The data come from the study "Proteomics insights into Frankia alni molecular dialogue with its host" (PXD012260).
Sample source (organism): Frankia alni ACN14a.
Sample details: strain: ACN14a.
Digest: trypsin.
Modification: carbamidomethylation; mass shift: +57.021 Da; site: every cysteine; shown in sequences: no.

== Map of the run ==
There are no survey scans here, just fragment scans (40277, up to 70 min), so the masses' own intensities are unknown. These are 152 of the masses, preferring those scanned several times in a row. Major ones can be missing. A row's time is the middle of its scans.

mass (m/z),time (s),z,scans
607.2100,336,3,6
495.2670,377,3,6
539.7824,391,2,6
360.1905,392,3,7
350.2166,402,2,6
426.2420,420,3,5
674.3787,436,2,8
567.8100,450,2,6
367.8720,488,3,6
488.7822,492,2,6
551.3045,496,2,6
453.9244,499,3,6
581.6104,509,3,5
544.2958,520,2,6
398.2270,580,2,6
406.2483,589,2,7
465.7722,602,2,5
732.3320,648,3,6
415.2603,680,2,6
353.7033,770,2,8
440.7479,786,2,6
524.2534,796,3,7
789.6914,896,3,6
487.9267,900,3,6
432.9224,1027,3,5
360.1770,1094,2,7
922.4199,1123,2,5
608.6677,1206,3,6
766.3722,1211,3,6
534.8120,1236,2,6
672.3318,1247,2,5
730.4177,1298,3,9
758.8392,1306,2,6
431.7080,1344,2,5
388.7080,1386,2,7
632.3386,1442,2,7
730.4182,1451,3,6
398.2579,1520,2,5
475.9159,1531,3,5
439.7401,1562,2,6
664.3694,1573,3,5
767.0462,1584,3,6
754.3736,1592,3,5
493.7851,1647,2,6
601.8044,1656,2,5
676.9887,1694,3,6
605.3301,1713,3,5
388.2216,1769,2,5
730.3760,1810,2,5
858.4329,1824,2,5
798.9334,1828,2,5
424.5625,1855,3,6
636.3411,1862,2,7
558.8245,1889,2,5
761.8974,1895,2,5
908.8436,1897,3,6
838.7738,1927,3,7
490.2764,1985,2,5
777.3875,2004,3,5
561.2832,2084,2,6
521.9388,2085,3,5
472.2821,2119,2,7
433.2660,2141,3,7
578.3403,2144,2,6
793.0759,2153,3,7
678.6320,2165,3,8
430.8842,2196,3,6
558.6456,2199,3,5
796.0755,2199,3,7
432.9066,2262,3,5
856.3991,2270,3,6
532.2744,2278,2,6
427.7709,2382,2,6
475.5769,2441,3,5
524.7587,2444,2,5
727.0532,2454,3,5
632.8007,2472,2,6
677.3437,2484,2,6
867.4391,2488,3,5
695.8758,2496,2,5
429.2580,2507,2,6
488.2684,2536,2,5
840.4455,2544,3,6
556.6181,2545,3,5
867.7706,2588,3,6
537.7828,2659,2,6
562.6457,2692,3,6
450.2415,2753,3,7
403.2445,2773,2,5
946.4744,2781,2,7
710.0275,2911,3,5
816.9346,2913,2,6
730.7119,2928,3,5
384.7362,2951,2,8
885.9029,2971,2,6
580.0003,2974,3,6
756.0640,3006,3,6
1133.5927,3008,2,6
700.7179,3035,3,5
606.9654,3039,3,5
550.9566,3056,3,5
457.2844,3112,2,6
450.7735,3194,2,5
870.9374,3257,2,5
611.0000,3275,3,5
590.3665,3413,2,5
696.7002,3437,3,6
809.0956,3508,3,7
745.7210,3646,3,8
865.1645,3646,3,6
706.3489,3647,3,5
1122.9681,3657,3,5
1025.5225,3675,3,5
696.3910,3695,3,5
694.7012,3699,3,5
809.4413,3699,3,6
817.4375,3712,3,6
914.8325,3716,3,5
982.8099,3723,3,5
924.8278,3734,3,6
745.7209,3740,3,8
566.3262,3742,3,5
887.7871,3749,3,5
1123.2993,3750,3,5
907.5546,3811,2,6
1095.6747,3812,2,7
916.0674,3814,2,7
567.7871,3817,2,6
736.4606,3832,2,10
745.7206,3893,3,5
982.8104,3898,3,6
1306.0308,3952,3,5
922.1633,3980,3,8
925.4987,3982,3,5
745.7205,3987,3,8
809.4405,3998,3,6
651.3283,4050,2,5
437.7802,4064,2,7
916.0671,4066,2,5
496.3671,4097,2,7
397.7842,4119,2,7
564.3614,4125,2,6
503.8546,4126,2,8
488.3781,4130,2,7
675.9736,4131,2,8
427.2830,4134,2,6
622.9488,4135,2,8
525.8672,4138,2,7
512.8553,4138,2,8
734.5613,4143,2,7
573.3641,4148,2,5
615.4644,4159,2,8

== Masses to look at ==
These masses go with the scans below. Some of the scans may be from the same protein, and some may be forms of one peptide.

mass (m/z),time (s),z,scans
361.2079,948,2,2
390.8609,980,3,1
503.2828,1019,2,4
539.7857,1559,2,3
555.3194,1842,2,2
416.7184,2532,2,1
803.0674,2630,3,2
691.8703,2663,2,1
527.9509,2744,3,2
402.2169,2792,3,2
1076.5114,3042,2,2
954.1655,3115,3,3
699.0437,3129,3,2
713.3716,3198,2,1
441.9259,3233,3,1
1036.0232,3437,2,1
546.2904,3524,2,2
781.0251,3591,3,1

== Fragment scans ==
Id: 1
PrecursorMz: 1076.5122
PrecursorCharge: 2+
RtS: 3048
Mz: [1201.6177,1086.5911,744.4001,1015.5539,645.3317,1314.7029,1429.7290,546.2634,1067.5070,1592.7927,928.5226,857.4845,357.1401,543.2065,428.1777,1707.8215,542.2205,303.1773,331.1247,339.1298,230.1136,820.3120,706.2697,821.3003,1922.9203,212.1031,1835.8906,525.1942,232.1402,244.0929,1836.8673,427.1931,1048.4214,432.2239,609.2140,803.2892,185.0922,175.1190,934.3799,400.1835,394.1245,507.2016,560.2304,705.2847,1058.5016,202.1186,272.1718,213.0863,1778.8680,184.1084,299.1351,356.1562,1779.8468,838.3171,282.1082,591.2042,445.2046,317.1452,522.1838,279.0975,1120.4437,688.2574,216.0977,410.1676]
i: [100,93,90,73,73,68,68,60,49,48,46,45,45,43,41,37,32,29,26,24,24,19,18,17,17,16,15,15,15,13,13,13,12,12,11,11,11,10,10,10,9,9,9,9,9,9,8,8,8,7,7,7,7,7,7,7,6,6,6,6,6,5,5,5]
Fragment assignments: y1 175.1190, y2 232.1402, y3 303.1773, y4 432.2239, y5 546.2634, y6 645.3317, y7 744.4001, y8 857.4845, y9 928.5226, y10 1015.5539, y11 1086.5911, y12 1201.6177, y13 1314.7029, y14 1429.7290, y15 1592.7927, y16 1707.8215, y17 1778.8680, y18 1835.8906, y19 1922.9203, b2 230.1136, b3 317.1452, b5 445.2046, b6 560.2304, b8 838.3171, b2-H2O 212.1031, b2-NH3 213.0863, b3-H2O 299.1351, b4-H2O 356.1562, b4-NH3 357.1401, b5-H2O 427.1931, b5-NH3 428.1777, b6-H2O 542.2205, b6-NH3 543.2065, b7-H2O 705.2847, b7-NH3 706.2697, b8-H2O 820.3120, b8-NH3 821.3003, b9-NH3 934.3799, b10-H2O 1048.4214, b11-NH3 1120.4437, a2 202.1186, prec-H2O 2+ 1067.5070, SGA internal 216.0977, NE internal 244.0929, DY internal 279.0975, SGAD internal 331.1247, DYD internal 394.1245
Proposed peptide: QTSGADYDLDASAIVVNEAGR [99%]

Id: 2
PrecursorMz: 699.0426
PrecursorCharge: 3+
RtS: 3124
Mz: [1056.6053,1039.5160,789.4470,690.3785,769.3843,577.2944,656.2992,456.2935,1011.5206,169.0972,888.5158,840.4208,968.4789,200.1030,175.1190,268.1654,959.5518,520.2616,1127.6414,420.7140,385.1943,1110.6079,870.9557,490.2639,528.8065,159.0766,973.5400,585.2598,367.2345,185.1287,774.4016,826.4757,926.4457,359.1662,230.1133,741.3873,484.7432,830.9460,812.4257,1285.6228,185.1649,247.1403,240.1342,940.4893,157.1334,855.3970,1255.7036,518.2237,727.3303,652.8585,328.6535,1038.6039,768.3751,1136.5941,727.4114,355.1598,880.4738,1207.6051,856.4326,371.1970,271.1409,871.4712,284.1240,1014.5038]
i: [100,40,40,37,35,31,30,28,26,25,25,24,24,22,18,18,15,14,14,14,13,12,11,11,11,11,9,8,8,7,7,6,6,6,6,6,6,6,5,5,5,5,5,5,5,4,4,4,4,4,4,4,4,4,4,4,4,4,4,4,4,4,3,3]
Fragment assignments: y1 175.1190, y4 490.2639, y5 577.2944, y6 690.3785, y7 789.4470, y8 888.5158, y9 959.5518, y10 1056.6053, y10 2+ 528.8065, y11 1127.6414, y12 1255.7036, b3 359.1662, b5 585.2598, b6 656.2992, b6 2+ 328.6535, b7 769.3843, b7 2+ 385.1943, b8 840.4208, b8 2+ 420.7140, b9 968.4789, b9 2+ 484.7432, b10 1039.5160, b10 2+ 520.2616, b12 1207.6051, y11-NH3 1110.6079, a7 741.3873, a8 812.4257, a9 940.4893, a10 1011.5206, AL-CO internal 157.1334, AP internal 169.0972, AL internal 185.1287, AQ internal 200.1030, APA internal 240.1342, PAV internal 268.1654, AQA internal 271.1409, PAVV internal 367.2345
Proposed peptide: SRDPEALAQAPAVVLSSVER [99%]
Likely interfering peptide: SAAQPDAAYIHFVGVDPALR, charge 3, m/z 700.03; its peaks: b2 159.0766, b3 230.1133, y4 456.2935, y7 727.4114, y8 826.4757, y9 973.5400

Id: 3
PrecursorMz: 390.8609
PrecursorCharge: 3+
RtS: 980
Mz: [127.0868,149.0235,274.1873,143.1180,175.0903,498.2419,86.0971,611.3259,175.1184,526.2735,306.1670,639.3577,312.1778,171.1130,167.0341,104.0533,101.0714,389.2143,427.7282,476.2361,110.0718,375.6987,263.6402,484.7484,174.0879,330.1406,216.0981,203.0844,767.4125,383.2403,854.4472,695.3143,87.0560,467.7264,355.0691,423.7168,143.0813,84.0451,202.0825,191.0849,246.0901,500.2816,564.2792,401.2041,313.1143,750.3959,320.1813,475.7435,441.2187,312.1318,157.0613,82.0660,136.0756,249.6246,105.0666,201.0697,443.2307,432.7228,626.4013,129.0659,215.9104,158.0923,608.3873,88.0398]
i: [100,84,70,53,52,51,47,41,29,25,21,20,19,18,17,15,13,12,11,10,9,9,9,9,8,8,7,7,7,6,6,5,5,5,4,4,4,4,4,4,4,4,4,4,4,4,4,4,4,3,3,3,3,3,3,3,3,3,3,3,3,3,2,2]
Fragment assignments: y1 175.1184, y2 274.1873, y3 389.2143, y4 526.2735, y4 2+ 263.6402, y5 639.3577, y5 2+ 320.1813, y6 767.4125, y7 854.4472, y7 2+ 427.7282, y8 2+ 484.7484, b2 203.0844, y1-NH3 158.0923, y6-NH3 750.3959, y6-NH3 2+ 375.6987, y8-H2O 2+ 475.7435, y8-NH3 2+ 476.2361, a2 175.0903, NSQ-H2O internal 312.1318, NSQ internal 330.1406, imm Q-NH3 84.0451, imm L/I 86.0971, imm N 87.0560, imm D 88.0398, imm Q 101.0714, imm M 104.0533, imm H 110.0718
Proposed peptide: AMNSQLHDVR [99%]

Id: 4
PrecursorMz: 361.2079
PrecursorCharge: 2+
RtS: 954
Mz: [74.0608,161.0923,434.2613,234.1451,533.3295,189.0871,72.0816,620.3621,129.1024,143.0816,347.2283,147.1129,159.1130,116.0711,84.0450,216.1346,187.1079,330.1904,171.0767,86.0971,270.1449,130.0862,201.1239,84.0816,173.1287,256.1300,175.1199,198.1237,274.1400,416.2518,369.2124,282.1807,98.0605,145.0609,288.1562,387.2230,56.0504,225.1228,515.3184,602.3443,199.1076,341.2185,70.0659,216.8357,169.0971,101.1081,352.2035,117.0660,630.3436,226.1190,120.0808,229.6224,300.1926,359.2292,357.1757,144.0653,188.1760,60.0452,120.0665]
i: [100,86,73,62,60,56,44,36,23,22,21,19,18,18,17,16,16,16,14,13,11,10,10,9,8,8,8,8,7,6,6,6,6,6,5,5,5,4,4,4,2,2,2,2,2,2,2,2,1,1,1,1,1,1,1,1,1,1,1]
Fragment assignments: y1 147.1129, y2 234.1451, y3 347.2283, y4 434.2613, y5 533.3295, y6 620.3621, b2 189.0871, b3 288.1562, y1-H2O 129.1024, y1-NH3 130.0862, y2-H2O 216.1346, y4-H2O 416.2518, y5-H2O 515.3184, b2-H2O 171.0767, b3-H2O 270.1449, b4-H2O 357.1757, a1 74.0608, a2 161.0923, prec-H2O 2+ 352.2035, SV-CO internal 159.1130, SV-H2O internal 169.0971, SL-CO internal 173.1287, SV internal 187.1079, SL internal 201.1239, SVS-H2O internal 256.1300, SVS internal 274.1400, VSL-H2O internal 282.1807, VSL internal 300.1926, SVSL internal 387.2230, imm S 60.0452, imm V 72.0816, imm K-NH3 84.0816, imm L/I 86.0971, imm K 101.1081
Proposed peptide: TSVSLSK [99%]

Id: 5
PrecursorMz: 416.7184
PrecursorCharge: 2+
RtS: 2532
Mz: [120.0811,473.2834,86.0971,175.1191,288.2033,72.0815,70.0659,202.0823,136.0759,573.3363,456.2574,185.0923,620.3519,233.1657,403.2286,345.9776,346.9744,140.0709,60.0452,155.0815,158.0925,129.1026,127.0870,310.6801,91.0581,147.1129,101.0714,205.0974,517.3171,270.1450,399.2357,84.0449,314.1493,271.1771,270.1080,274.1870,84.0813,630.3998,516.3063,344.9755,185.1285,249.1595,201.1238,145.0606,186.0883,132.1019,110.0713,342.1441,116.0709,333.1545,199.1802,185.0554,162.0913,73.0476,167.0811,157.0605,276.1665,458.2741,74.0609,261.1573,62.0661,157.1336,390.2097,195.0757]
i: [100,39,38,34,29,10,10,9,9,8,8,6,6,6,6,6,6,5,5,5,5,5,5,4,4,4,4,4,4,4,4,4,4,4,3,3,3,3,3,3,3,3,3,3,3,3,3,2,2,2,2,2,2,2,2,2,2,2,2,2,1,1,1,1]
Fragment assignments: y1 175.1191, y2 288.2033, y4 473.2834, y5 620.3519, y5 2+ 310.6801, y1-NH3 158.0925, y2-NH3 271.1771, y3-NH3 399.2357, y4-NH3 456.2574, b2-H2O 195.0757, b3-H2O 342.1441, a1 84.0449, a2 185.0923, GQ internal 186.0883, FG internal 205.0974, FGQ internal 333.1545, imm T 74.0609, imm L/I 86.0971, imm Q 101.0714, imm F 120.0811
Proposed peptide: (pyro)-QTFGQIR [95%]

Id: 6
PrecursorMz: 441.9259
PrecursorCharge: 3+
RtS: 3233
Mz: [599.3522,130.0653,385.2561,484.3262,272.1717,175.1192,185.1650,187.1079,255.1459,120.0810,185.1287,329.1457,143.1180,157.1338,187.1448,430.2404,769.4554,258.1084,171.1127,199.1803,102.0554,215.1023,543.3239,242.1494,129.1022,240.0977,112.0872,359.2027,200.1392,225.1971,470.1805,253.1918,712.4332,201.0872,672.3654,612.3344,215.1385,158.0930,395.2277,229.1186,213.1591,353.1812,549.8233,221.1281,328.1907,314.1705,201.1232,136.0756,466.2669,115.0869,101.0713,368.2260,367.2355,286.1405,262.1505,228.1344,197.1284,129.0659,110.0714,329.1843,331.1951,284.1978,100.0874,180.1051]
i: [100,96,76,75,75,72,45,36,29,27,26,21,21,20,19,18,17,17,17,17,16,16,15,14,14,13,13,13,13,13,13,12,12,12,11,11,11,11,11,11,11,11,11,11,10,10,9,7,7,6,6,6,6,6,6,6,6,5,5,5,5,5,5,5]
Fragment assignments: y1 175.1192, y2 272.1717, y3 385.2561, y4 484.3262, y5 599.3522, y6 712.4332, y7 769.4554, b2 185.1287, b3 314.1705, b6 612.3344, y1-NH3 158.0930, y2-NH3 255.1459, y3-NH3 368.2260, a2 157.1338, LG-CO internal 143.1180, LG internal 171.1127, VL-CO internal 185.1650, DV-CO internal 187.1079, AE internal 201.0872, LD-CO internal 201.1232, VL internal 213.1591, DV internal 215.1023, LD internal 229.1186, EQ-H2O internal 240.0977, QL internal 242.1494, EQ internal 258.1084, LGL internal 284.1978, GLD internal 286.1405, AEQ internal 329.1457, imm Q 101.0713, imm E 102.0554, imm R-NH3 112.0872
Proposed peptide: LAEQLGLDVLPR [99%]
Likely interfering peptide: NLVAAALEIAPSR, charge 3, m/z 442.26; its peaks: b2 228.1344, y2 262.1505, y3 359.2027, y4 430.2404, y5 543.3239, y6 672.3654

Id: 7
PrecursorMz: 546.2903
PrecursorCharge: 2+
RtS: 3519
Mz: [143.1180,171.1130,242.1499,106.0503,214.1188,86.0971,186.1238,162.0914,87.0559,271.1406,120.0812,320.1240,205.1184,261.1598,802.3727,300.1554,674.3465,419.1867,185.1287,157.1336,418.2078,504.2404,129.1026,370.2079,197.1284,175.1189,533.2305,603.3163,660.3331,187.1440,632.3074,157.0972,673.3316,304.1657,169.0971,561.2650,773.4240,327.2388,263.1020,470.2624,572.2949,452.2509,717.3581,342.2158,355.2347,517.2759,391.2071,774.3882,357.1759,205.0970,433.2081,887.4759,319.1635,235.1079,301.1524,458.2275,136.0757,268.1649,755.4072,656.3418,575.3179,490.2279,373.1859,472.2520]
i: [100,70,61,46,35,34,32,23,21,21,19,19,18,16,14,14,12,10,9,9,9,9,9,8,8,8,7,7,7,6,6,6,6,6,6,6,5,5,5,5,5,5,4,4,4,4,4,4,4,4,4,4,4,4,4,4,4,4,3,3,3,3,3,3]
Fragment assignments: y1 106.0503, y2 205.1184, y3 319.1635, b2 171.1130, b3 242.1499, b4 355.2347, b5 470.2624, b7 674.3465, b8 773.4240, b9 887.4759, y3-H2O 301.1524, y5-NH3 458.2275, b5-H2O 452.2509, b7-H2O 656.3418, b8-H2O 755.4072, a2 143.1180, a4 327.2388, GV-CO internal 129.1026, GV internal 157.0972, IA-CO internal 157.1336, IA internal 185.1287, VN-CO internal 186.1238, FG internal 205.0970, VN internal 214.1188, DF-CO internal 235.1079, DF internal 263.1020, GVN internal 271.1406, ALD internal 300.1554, FGV internal 304.1657, DFG internal 320.1240, GVNV internal 370.2079, FGVN internal 418.2078, LDFG internal 433.2081, imm L/I 86.0971, imm N 87.0559, imm F 120.0812
Proposed peptide: GIALDFGVNVS [99%]

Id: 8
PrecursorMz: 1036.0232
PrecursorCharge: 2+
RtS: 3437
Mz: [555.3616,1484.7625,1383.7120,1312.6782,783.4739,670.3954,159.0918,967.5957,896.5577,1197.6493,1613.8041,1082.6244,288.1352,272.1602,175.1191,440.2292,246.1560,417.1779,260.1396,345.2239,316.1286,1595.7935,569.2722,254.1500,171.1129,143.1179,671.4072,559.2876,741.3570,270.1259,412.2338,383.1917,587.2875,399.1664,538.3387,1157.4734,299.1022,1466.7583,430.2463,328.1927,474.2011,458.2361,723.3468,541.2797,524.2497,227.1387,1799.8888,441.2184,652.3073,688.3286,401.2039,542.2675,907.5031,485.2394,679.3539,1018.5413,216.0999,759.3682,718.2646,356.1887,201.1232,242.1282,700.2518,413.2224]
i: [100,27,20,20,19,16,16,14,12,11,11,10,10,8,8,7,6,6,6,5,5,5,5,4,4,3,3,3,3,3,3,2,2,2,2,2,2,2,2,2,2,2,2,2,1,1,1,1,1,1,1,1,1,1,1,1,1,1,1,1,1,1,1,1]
Fragment assignments: y1 175.1191, y2 246.1560, y3 345.2239, y5 555.3616, y6 670.3954, y7 783.4739, y8 896.5577, y9 967.5957, y10 1082.6244, y11 1197.6493, y12 1312.6782, y13 1383.7120, y14 1484.7625, y15 1613.8041, y16 1799.8888, b2 171.1129, b3 272.1602, b4 458.2361, b5 587.2875, b6 688.3286, b7 759.3682, y5-NH3 538.3387, y14-H2O 1466.7583, y15-H2O 1595.7935, b3-H2O 254.1500, b4-H2O 440.2292, b5-H2O 569.2722, b7-H2O 741.3570, b11-H2O 1157.4734, a2 143.1179, a4 430.2463, a5 559.2876, TW-CO internal 260.1396, TW-H2O internal 270.1259, TW internal 288.1352, WE internal 316.1286, TWE-H2O internal 399.1664, TWE internal 417.1779, imm W 159.0918
Proposed peptide: GLTWETADDDAIIDPIVAR [99%]

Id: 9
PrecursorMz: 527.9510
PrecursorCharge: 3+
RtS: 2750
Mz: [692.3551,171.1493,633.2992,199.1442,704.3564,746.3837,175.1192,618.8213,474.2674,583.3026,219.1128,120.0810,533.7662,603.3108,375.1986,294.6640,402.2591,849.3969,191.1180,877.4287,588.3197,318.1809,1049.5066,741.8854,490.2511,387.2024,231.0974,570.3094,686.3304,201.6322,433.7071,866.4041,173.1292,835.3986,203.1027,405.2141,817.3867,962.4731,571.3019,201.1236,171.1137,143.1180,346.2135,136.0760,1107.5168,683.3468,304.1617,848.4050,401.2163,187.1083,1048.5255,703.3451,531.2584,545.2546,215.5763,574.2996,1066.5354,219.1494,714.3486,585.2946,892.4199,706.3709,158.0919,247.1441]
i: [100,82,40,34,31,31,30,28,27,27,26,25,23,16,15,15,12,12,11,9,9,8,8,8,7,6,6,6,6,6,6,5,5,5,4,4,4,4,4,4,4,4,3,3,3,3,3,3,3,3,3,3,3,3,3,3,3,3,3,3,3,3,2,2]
Fragment assignments: y1 175.1192, y3 402.2591, y3 2+ 201.6322, y5 588.3197, y5 2+ 294.6640, y6 703.3451, y7 866.4041, y7 2+ 433.7071, y8 2+ 490.2511, y9 1066.5354, y9 2+ 533.7662, y10 2+ 583.3026, y11 2+ 618.8213, y12 2+ 692.3551, y13 2+ 741.8854, b2 199.1442, b3 346.2135, b13 2+ 704.3564, y1-NH3 158.0919, y5-H2O 570.3094, y5-NH3 571.3019, y6-NH3 686.3304, y7-H2O 848.4050, y7-NH3 849.3969, y8-NH3 962.4731, y9-H2O 1048.5255, y9-NH3 1049.5066, y10-H2O 2+ 574.2996, y12-H2O 2+ 683.3468, a2 171.1493, AV-CO internal 143.1180, AV internal 171.1137, SI-CO internal 173.1292, VS internal 187.1083, FA-CO internal 191.1180, SI internal 201.1236, FA internal 219.1128, VF-CO internal 219.1494, VF internal 247.1441, VFA internal 318.1809, FAVS internal 405.2141, imm F 120.0810, imm Y 136.0760
Proposed peptide: VVFAVSIYDADARR [99%]

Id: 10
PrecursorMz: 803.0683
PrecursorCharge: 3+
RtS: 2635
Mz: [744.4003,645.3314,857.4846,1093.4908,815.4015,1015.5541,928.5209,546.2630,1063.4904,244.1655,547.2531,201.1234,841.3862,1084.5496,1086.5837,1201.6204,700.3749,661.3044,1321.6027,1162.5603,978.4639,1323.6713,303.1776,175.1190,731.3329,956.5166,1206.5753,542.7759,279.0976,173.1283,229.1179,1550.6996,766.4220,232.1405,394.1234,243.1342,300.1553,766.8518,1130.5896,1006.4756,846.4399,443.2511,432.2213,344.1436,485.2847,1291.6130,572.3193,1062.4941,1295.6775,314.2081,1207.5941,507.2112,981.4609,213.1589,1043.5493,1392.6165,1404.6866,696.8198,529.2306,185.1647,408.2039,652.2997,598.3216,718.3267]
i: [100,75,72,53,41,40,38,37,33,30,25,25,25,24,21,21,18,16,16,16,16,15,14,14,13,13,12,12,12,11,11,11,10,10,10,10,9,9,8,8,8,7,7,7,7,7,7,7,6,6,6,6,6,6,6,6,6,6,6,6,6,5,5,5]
Relative to scan 1, this peptide measures about 255.17 Da heavier. The peaks in common include scan 1's y5, y6, y7, y8, y9, y10, y11 and y12. Shifted by that mass: scan 1's b2 to 485.2847 (b4 here), b3 to 572.3193 (b5 here), b5 to 700.3749 (b7 here), b6 to 815.4015 (b8 here), b8 to 1093.4908 (b10 here).
Fragment assignments: y1 175.1190, y2 232.1405, y3 303.1776, y4 432.2213, y5 546.2630, y6 645.3314, y7 744.4003, y8 857.4846, y9 928.5209, y10 1015.5541, y11 1086.5837, y12 1201.6204, b4 485.2847, b5 572.3193, b7 700.3749, b8 815.4015, b8 2+ 408.2039, b9 978.4639, b10 1093.4908, b10 2+ 547.2531, b11 1206.5753, b12 1321.6027, b12 2+ 661.3044, b13 2+ 696.8198, b15 1550.6996, b12-H2O 2+ 652.2997, b14-H2O 2+ 731.3329, b15-H2O 2+ 766.8518, IV-CO internal 185.1647, DL-CO internal 201.1234, IV internal 213.1589, DL internal 229.1179, DY internal 279.0976, LDA internal 300.1553, DLD internal 344.1436, DYD internal 394.1234, DYDL internal 507.2112
Proposed peptide: VRQTSGADYDLDASAIVVNEAGR [99%]

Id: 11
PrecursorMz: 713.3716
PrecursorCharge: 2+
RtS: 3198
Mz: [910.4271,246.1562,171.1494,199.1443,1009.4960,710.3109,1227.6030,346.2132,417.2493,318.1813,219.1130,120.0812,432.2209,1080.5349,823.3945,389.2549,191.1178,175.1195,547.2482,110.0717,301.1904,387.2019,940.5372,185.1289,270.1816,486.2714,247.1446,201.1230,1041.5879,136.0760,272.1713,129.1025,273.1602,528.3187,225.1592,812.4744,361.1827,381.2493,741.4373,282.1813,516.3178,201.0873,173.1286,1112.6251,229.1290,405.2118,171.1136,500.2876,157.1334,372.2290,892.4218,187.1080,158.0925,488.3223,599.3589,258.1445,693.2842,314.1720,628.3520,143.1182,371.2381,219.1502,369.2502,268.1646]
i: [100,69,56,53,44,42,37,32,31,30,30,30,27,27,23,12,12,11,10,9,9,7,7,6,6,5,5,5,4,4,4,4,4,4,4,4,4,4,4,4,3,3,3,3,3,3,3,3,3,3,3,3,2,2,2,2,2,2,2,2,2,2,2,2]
Relative to scan 9, this peptide measures about 156.10 Da lighter. Shared peaks include scan 9's b2, b3 and y1. Moved by the same mass: scan 9's y3 to 246.1562 (y2 here), y5 to 432.2209 (y4 here), y6 to 547.2482 (y5 here), y7 to 710.3109 (y6 here), y9 to 910.4271 (y8 here).
Fragment assignments: y1 175.1195, y2 246.1562, y3 361.1827, y4 432.2209, y5 547.2482, y6 710.3109, y7 823.3945, y8 910.4271, y9 1009.4960, y10 1080.5349, y11 1227.6030, b2 199.1443, b3 346.2132, b4 417.2493, b5 516.3178, y1-NH3 158.0925, y2-NH3 229.1290, y6-NH3 693.2842, y8-H2O 892.4218, a2 171.1494, a4 389.2549, a5 488.3223, AV-CO internal 143.1182, AV internal 171.1136, SI-CO internal 173.1286, VS internal 187.1080, FA-CO internal 191.1178, SI internal 201.1230, FA internal 219.1130, VF-CO internal 219.1502, VF internal 247.1446, AVS internal 258.1445, VFA internal 318.1813, FAVS internal 405.2118, imm F 120.0812, imm Y 136.0760
Proposed peptide: VVFAVSIYDADAR [99%]

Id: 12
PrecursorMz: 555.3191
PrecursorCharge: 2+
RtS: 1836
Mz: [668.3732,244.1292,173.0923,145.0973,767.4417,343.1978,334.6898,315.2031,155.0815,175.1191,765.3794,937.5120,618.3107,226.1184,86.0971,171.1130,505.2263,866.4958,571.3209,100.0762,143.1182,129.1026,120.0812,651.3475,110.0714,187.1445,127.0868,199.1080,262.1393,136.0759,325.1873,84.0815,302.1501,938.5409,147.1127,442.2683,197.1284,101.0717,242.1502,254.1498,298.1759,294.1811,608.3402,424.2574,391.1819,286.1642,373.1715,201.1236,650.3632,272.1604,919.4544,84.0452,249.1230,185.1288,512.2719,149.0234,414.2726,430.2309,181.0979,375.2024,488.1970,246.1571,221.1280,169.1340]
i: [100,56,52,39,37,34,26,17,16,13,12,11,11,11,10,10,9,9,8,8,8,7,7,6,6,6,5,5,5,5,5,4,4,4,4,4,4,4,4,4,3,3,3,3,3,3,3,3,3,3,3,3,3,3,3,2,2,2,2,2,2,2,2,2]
Fragment assignments: y1 175.1191, y3 375.2024, y5 571.3209, y5 2+ 286.1642, y6 668.3732, y6 2+ 334.6898, y7 767.4417, b2 173.0923, b3 244.1292, b4 343.1978, b5 442.2683, y6-H2O 650.3632, y6-NH3 651.3475, b2-H2O 155.0815, b3-H2O 226.1184, b4-H2O 325.1873, b5-H2O 424.2574, a2 145.0973, a4 315.2031, a5 414.2726, AV-CO internal 143.1182, VP-CO internal 169.1340, AV internal 171.1130, VP internal 197.1284, AAV internal 242.1502, VPP internal 294.1811, imm E-H2O 84.0452
Proposed peptide: TAAVVPPVAER [99%]
Likely interfering peptide: ATATFLNEDK, charge 2, m/z 555.28; its peaks: y1 147.1127, y2 262.1393, y3 391.1819, y4 505.2263, y5 618.3107, y6 765.3794

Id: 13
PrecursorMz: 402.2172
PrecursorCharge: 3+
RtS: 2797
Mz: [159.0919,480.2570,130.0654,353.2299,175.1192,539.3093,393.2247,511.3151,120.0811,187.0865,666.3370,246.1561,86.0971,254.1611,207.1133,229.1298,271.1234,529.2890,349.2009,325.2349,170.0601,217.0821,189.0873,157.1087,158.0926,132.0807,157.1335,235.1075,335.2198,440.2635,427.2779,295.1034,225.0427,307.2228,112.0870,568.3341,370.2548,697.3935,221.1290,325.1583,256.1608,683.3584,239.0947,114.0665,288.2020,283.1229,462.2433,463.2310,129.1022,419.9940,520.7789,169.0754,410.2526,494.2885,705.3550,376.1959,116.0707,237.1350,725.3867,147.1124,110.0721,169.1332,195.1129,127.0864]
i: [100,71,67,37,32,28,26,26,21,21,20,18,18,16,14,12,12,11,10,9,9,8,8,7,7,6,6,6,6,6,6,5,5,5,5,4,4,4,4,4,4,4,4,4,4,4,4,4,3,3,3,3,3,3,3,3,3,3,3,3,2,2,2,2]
Fragment assignments: y1 175.1192, y2 246.1561, y3 393.2247, y4 480.2570, y5 666.3370, b2 254.1611, b3 353.2299, b4 539.3093, b5 725.3867, y1-H2O 157.1087, y1-NH3 158.0926, y2-NH3 229.1298, y3-NH3 376.1959, y4-H2O 462.2433, y4-NH3 463.2310, y5-NH3 2+ 325.1583, b2-NH3 237.1350, b3-H2O 335.2198, a3 325.2349, a4 511.3151, a5 697.3935, SF-CO internal 207.1133, SF internal 235.1075, imm R-NH3 112.0870, imm F 120.0811, imm W 159.0919
Proposed peptide: RPVWWSFAR [99%]

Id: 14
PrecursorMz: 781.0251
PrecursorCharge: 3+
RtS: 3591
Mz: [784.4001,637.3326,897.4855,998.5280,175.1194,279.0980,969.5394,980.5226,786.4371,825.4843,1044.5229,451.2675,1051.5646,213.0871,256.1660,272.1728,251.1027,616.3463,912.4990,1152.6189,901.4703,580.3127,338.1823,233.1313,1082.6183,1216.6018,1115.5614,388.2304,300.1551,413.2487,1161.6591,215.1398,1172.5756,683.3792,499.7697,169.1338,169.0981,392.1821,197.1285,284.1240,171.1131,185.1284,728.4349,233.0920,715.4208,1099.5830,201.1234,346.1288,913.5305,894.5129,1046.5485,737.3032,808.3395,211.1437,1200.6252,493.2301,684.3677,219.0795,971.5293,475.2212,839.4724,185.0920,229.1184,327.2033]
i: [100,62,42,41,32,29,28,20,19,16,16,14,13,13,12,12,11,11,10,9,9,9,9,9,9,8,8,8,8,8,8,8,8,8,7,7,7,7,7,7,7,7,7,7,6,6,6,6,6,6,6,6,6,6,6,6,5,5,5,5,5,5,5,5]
Fragment assignments: y1 175.1194, y2 338.1823, y3 451.2675, y4 580.3127, y5 637.3326, y6 784.4001, y7 897.4855, y8 1044.5229, y9 1115.5614, y10 1216.6018, b2 279.0980, b3 392.1821, b4 493.2301, b6 737.3032, b7 808.3395, y8-CH4SO 980.5226, y9-CH4SO 1051.5646, b4-H2O 475.2212, a2 251.1027, LT-H2O internal 197.1285, DL-CO internal 201.1234, LT internal 215.1398, AM(ox) internal 219.0795, DL internal 229.1184, GEL internal 300.1551
Proposed peptide: YDLTEDASTETAM(ox)IFGELYR [99%]

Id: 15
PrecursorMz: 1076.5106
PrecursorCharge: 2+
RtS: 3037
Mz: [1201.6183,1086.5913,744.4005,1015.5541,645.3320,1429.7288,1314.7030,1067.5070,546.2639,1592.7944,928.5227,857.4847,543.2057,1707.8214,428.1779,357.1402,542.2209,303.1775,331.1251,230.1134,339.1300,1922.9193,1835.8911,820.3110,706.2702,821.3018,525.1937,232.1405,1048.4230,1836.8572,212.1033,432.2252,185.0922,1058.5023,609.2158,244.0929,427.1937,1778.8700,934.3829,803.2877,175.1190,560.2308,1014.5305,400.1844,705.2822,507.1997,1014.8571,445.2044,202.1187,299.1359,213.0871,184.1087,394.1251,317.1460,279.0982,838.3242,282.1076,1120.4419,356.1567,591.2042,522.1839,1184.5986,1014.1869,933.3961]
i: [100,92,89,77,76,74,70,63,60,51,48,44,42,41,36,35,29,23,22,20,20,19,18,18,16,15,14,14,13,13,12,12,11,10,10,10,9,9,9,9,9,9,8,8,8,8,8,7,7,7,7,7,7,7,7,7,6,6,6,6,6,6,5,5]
Same precursor as scan 1 and at about the same time. The peaks in common include scan 1's y12, y13, y14, y15, y16, y17, y18 and y19.
Fragment assignments: y1 175.1190, y2 232.1405, y3 303.1775, y4 432.2252, y5 546.2639, y6 645.3320, y7 744.4005, y8 857.4847, y9 928.5227, y10 1015.5541, y11 1086.5913, y12 1201.6183, y13 1314.7030, y14 1429.7288, y15 1592.7944, y16 1707.8214, y17 1778.8700, y18 1835.8911, y19 1922.9193, b2 230.1134, b3 317.1460, b5 445.2044, b6 560.2308, b8 838.3242, y12-NH3 1184.5986, b2-H2O 212.1033, b2-NH3 213.0871, b3-H2O 299.1359, b4-H2O 356.1567, b4-NH3 357.1402, b5-H2O 427.1937, b5-NH3 428.1779, b6-H2O 542.2209, b6-NH3 543.2057, b7-H2O 705.2822, b7-NH3 706.2702, b8-H2O 820.3110, b8-NH3 821.3018, b9-H2O 933.3961, b9-NH3 934.3829, b10-H2O 1048.4230, b11-NH3 1120.4419, a2 202.1187, prec-H2O 2+ 1067.5070, NE internal 244.0929, DY internal 279.0982, SGAD internal 331.1251, DYD internal 394.1251
Proposed peptide: QTSGADYDLDASAIVVNEAGR [99%]

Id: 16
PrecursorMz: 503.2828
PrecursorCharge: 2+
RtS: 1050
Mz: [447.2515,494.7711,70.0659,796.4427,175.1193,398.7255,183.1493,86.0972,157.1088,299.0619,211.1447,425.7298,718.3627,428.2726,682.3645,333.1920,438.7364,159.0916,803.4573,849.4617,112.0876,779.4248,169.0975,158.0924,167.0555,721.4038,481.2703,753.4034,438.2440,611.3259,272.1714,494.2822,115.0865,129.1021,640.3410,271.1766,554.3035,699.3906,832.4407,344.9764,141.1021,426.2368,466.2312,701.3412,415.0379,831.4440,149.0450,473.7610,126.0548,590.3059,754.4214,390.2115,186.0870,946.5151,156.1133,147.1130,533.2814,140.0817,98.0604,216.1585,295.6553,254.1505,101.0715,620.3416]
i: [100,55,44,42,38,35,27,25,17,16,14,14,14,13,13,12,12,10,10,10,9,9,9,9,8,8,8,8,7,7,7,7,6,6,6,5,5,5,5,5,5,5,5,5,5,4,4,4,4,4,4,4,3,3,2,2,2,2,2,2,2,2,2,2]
Fragment assignments: y1 175.1193, y5 620.3416, y6 721.4038, y7 849.4617, b4 533.2814, b5 590.3059, b5 2+ 295.6553, b6 718.3627, b7 831.4440, y1-H2O 157.1088, y1-NH3 158.0924, y2-NH3 271.1766, y7-NH3 832.4407, b6-NH3 701.3412, a7 803.4573, prec-H2O 2+ 494.2822, prec-NH3 2+ 494.7711, imm L/I 86.0972, imm Q 101.0715, imm R-NH3 112.0876
Proposed peptide: RQTFGQIR [99%]

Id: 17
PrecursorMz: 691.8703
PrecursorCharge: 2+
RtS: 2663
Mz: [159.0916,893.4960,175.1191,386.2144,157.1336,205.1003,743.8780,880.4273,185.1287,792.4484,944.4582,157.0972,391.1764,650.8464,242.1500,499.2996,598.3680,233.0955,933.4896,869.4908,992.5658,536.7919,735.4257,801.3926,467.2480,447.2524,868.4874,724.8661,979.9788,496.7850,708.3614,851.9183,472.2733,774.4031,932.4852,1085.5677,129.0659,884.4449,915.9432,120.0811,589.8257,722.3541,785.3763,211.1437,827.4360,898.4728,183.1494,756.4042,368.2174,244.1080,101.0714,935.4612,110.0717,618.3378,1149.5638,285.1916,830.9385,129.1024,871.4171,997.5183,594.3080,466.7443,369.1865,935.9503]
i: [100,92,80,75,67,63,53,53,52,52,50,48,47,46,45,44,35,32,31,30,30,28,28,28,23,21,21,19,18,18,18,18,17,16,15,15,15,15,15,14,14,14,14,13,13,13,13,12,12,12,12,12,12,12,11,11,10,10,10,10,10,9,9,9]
Fragment assignments: y1 175.1191, y4 386.2144, y5 499.2996, y6 598.3680, y7 735.4257, y7 2+ 368.2174, y8 792.4484, y9 893.4960, y9 2+ 447.2524, y10 992.5658, y10 2+ 496.7850, y11 2+ 589.8257, y12 2+ 618.3378, b2 205.1003, b3 391.1764, b7 785.3763, b8 884.4449, b9 997.5183, y4-NH3 369.1865, LP-CO internal 183.1494, LP internal 211.1437, GW internal 244.1080, imm H 110.0717, imm F 120.0811, imm W 159.0916
Proposed peptide: FGWVTGHVLPGGR [99%]

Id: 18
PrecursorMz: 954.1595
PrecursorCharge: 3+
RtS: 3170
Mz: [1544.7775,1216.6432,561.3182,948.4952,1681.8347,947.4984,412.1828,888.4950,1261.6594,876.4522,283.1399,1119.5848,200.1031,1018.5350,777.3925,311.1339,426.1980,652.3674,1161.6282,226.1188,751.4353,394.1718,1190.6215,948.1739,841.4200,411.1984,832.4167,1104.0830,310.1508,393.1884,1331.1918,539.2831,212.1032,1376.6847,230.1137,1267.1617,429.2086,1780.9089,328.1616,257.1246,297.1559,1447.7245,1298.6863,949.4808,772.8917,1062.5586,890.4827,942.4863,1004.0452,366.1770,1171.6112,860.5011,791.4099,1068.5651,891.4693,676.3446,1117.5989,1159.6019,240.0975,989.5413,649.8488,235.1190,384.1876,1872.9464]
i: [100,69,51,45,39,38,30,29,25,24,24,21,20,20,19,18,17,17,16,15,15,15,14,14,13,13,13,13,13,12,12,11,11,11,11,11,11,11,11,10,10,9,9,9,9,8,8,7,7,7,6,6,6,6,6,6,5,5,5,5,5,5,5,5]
Fragment assignments: y5 561.3182, y6 676.3446, y7 777.3925, y8 890.4827, y9 947.4984, y10 1018.5350, y11 1119.5848, y12 1190.6215, y13 1261.6594, y14 1376.6847, y15 1447.7245, y16 1544.7775, y16 2+ 772.8917, y17 1681.8347, y17 2+ 841.4200, y18 1780.9089, y20 2+ 1004.0452, y21 2+ 1068.5651, y22 2+ 1104.0830, y24 2+ 1216.6432, y25 2+ 1267.1617, y27 2+ 1331.1918, b2 200.1031, b3 257.1246, b4 328.1616, b5 429.2086, y17-H2O 2+ 832.4167, y23-NH3 2+ 1159.6019, b3-NH3 240.0975, b4-H2O 310.1508, b4-NH3 311.1339, b5-H2O 411.1984, b5-NH3 412.1828, b10-H2O 949.4808, b11-H2O 1062.5586, b12-H2O 1161.6282, b13-H2O 1298.6863, b13-H2O 2+ 649.8488, b16-H2O 2+ 791.4099, GAT-H2O internal 212.1032, PQ internal 226.1188, GAT internal 230.1137, HP internal 235.1190, PQA internal 297.1559, PQAE internal 426.1980, PQAEL internal 539.2831, PQAELL internal 652.3674, y9 isotope 948.4952
Proposed peptide: QAGATPQAELLVHPADAATAGITDGVMVR [99%]

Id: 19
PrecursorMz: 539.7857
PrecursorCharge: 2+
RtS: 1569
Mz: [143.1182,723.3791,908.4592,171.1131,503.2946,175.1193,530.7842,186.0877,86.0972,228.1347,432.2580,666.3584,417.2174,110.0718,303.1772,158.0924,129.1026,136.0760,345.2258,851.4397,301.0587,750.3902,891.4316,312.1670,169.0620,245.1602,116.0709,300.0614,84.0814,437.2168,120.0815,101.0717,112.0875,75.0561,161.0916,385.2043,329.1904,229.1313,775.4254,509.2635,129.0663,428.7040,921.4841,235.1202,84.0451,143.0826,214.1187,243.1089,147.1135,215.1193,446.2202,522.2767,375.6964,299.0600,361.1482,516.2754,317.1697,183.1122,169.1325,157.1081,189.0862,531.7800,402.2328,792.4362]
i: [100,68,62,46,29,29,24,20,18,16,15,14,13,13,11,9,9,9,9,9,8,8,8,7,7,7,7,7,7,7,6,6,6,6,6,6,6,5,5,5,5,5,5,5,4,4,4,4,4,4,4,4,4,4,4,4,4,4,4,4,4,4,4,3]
Fragment assignments: y1 175.1193, y3 345.2258, y4 432.2580, y5 503.2946, y6 666.3584, y7 723.3791, y8 851.4397, y9 908.4592, b2 171.1131, b3 228.1347, y1-H2O 157.1081, y1-NH3 158.0924, y8-H2O 2+ 417.2174, y9-NH3 891.4316, y9-NH3 2+ 446.2202, a2 143.1182, prec-H2O 2+ 530.7842, GQ internal 186.0877, GQG internal 243.1089, imm Q-NH3 84.0451, imm L/I 86.0972, imm Q 101.0717, imm R-NH3 112.0875, imm Y 136.0760
Proposed peptide: AVGQGYASGLR [99%]

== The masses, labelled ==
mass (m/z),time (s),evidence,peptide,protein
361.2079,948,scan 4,TSVSLSK,Tellurium resistance protein (Q0RFN7)
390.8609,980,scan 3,AMNSQLHDVR,Dehydrogenase (Q0RTI3)
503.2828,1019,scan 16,RQTFGQIR,Tellurium resistance protein (Q0RFN7)
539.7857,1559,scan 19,AVGQGYASGLR,Tellurium resistance protein (Q0RFN7)
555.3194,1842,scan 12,TAAVVPPVAER,Dehydrogenase (Q0RTI3)
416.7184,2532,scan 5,(pyro)-QTFGQIR,Tellurium resistance protein (Q0RFN7)
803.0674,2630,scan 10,VRQTSGADYDLDASAIVVNEAGR,Tellurium resistance protein (Q0RFN7)
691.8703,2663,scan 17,FGWVTGHVLPGGR,Dehydrogenase (Q0RTI3)
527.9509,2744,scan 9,VVFAVSIYDADARR,Tellurium resistance protein (Q0RFN7)
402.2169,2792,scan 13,RPVWWSFAR,Dehydrogenase (Q0RTI3)
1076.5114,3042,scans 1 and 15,QTSGADYDLDASAIVVNEAGR,Tellurium resistance protein (Q0RFN7)
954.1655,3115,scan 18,QAGATPQAELLVHPADAATAGITDGVMVR,Dehydrogenase (Q0RTI3)
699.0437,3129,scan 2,SRDPEALAQAPAVVLSSVER,Dehydrogenase (Q0RTI3)
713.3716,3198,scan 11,VVFAVSIYDADAR,Tellurium resistance protein (Q0RFN7)
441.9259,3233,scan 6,LAEQLGLDVLPR,Dehydrogenase (Q0RTI3)
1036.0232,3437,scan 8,GLTWETADDDAIIDPIVAR,Dehydrogenase (Q0RTI3)
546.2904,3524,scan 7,GIALDFGVNVS,Tellurium resistance protein (Q0RFN7)
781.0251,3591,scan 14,YDLTEDASTETAM(ox)IFGELYR,Tellurium resistance protein (Q0RFN7)

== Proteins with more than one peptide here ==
- Scans 1, 4, 5, 7, 9, 10, 11, 14, 15, 16 and 19: 10 peptides of Tellurium resistance protein (FRAAL5064, Q0RFN7). These scans cover residues 5-11, 35-57, 109-129, 147-166 and 175-196 of its 196 residues.
- Scans 2, 3, 6, 8, 12, 13, 17 and 18: 8 peptides of Dehydrogenase (FRAAL0440, Q0RTI3). These scans cover residues 491-574 and 613-651 of its 715 residues.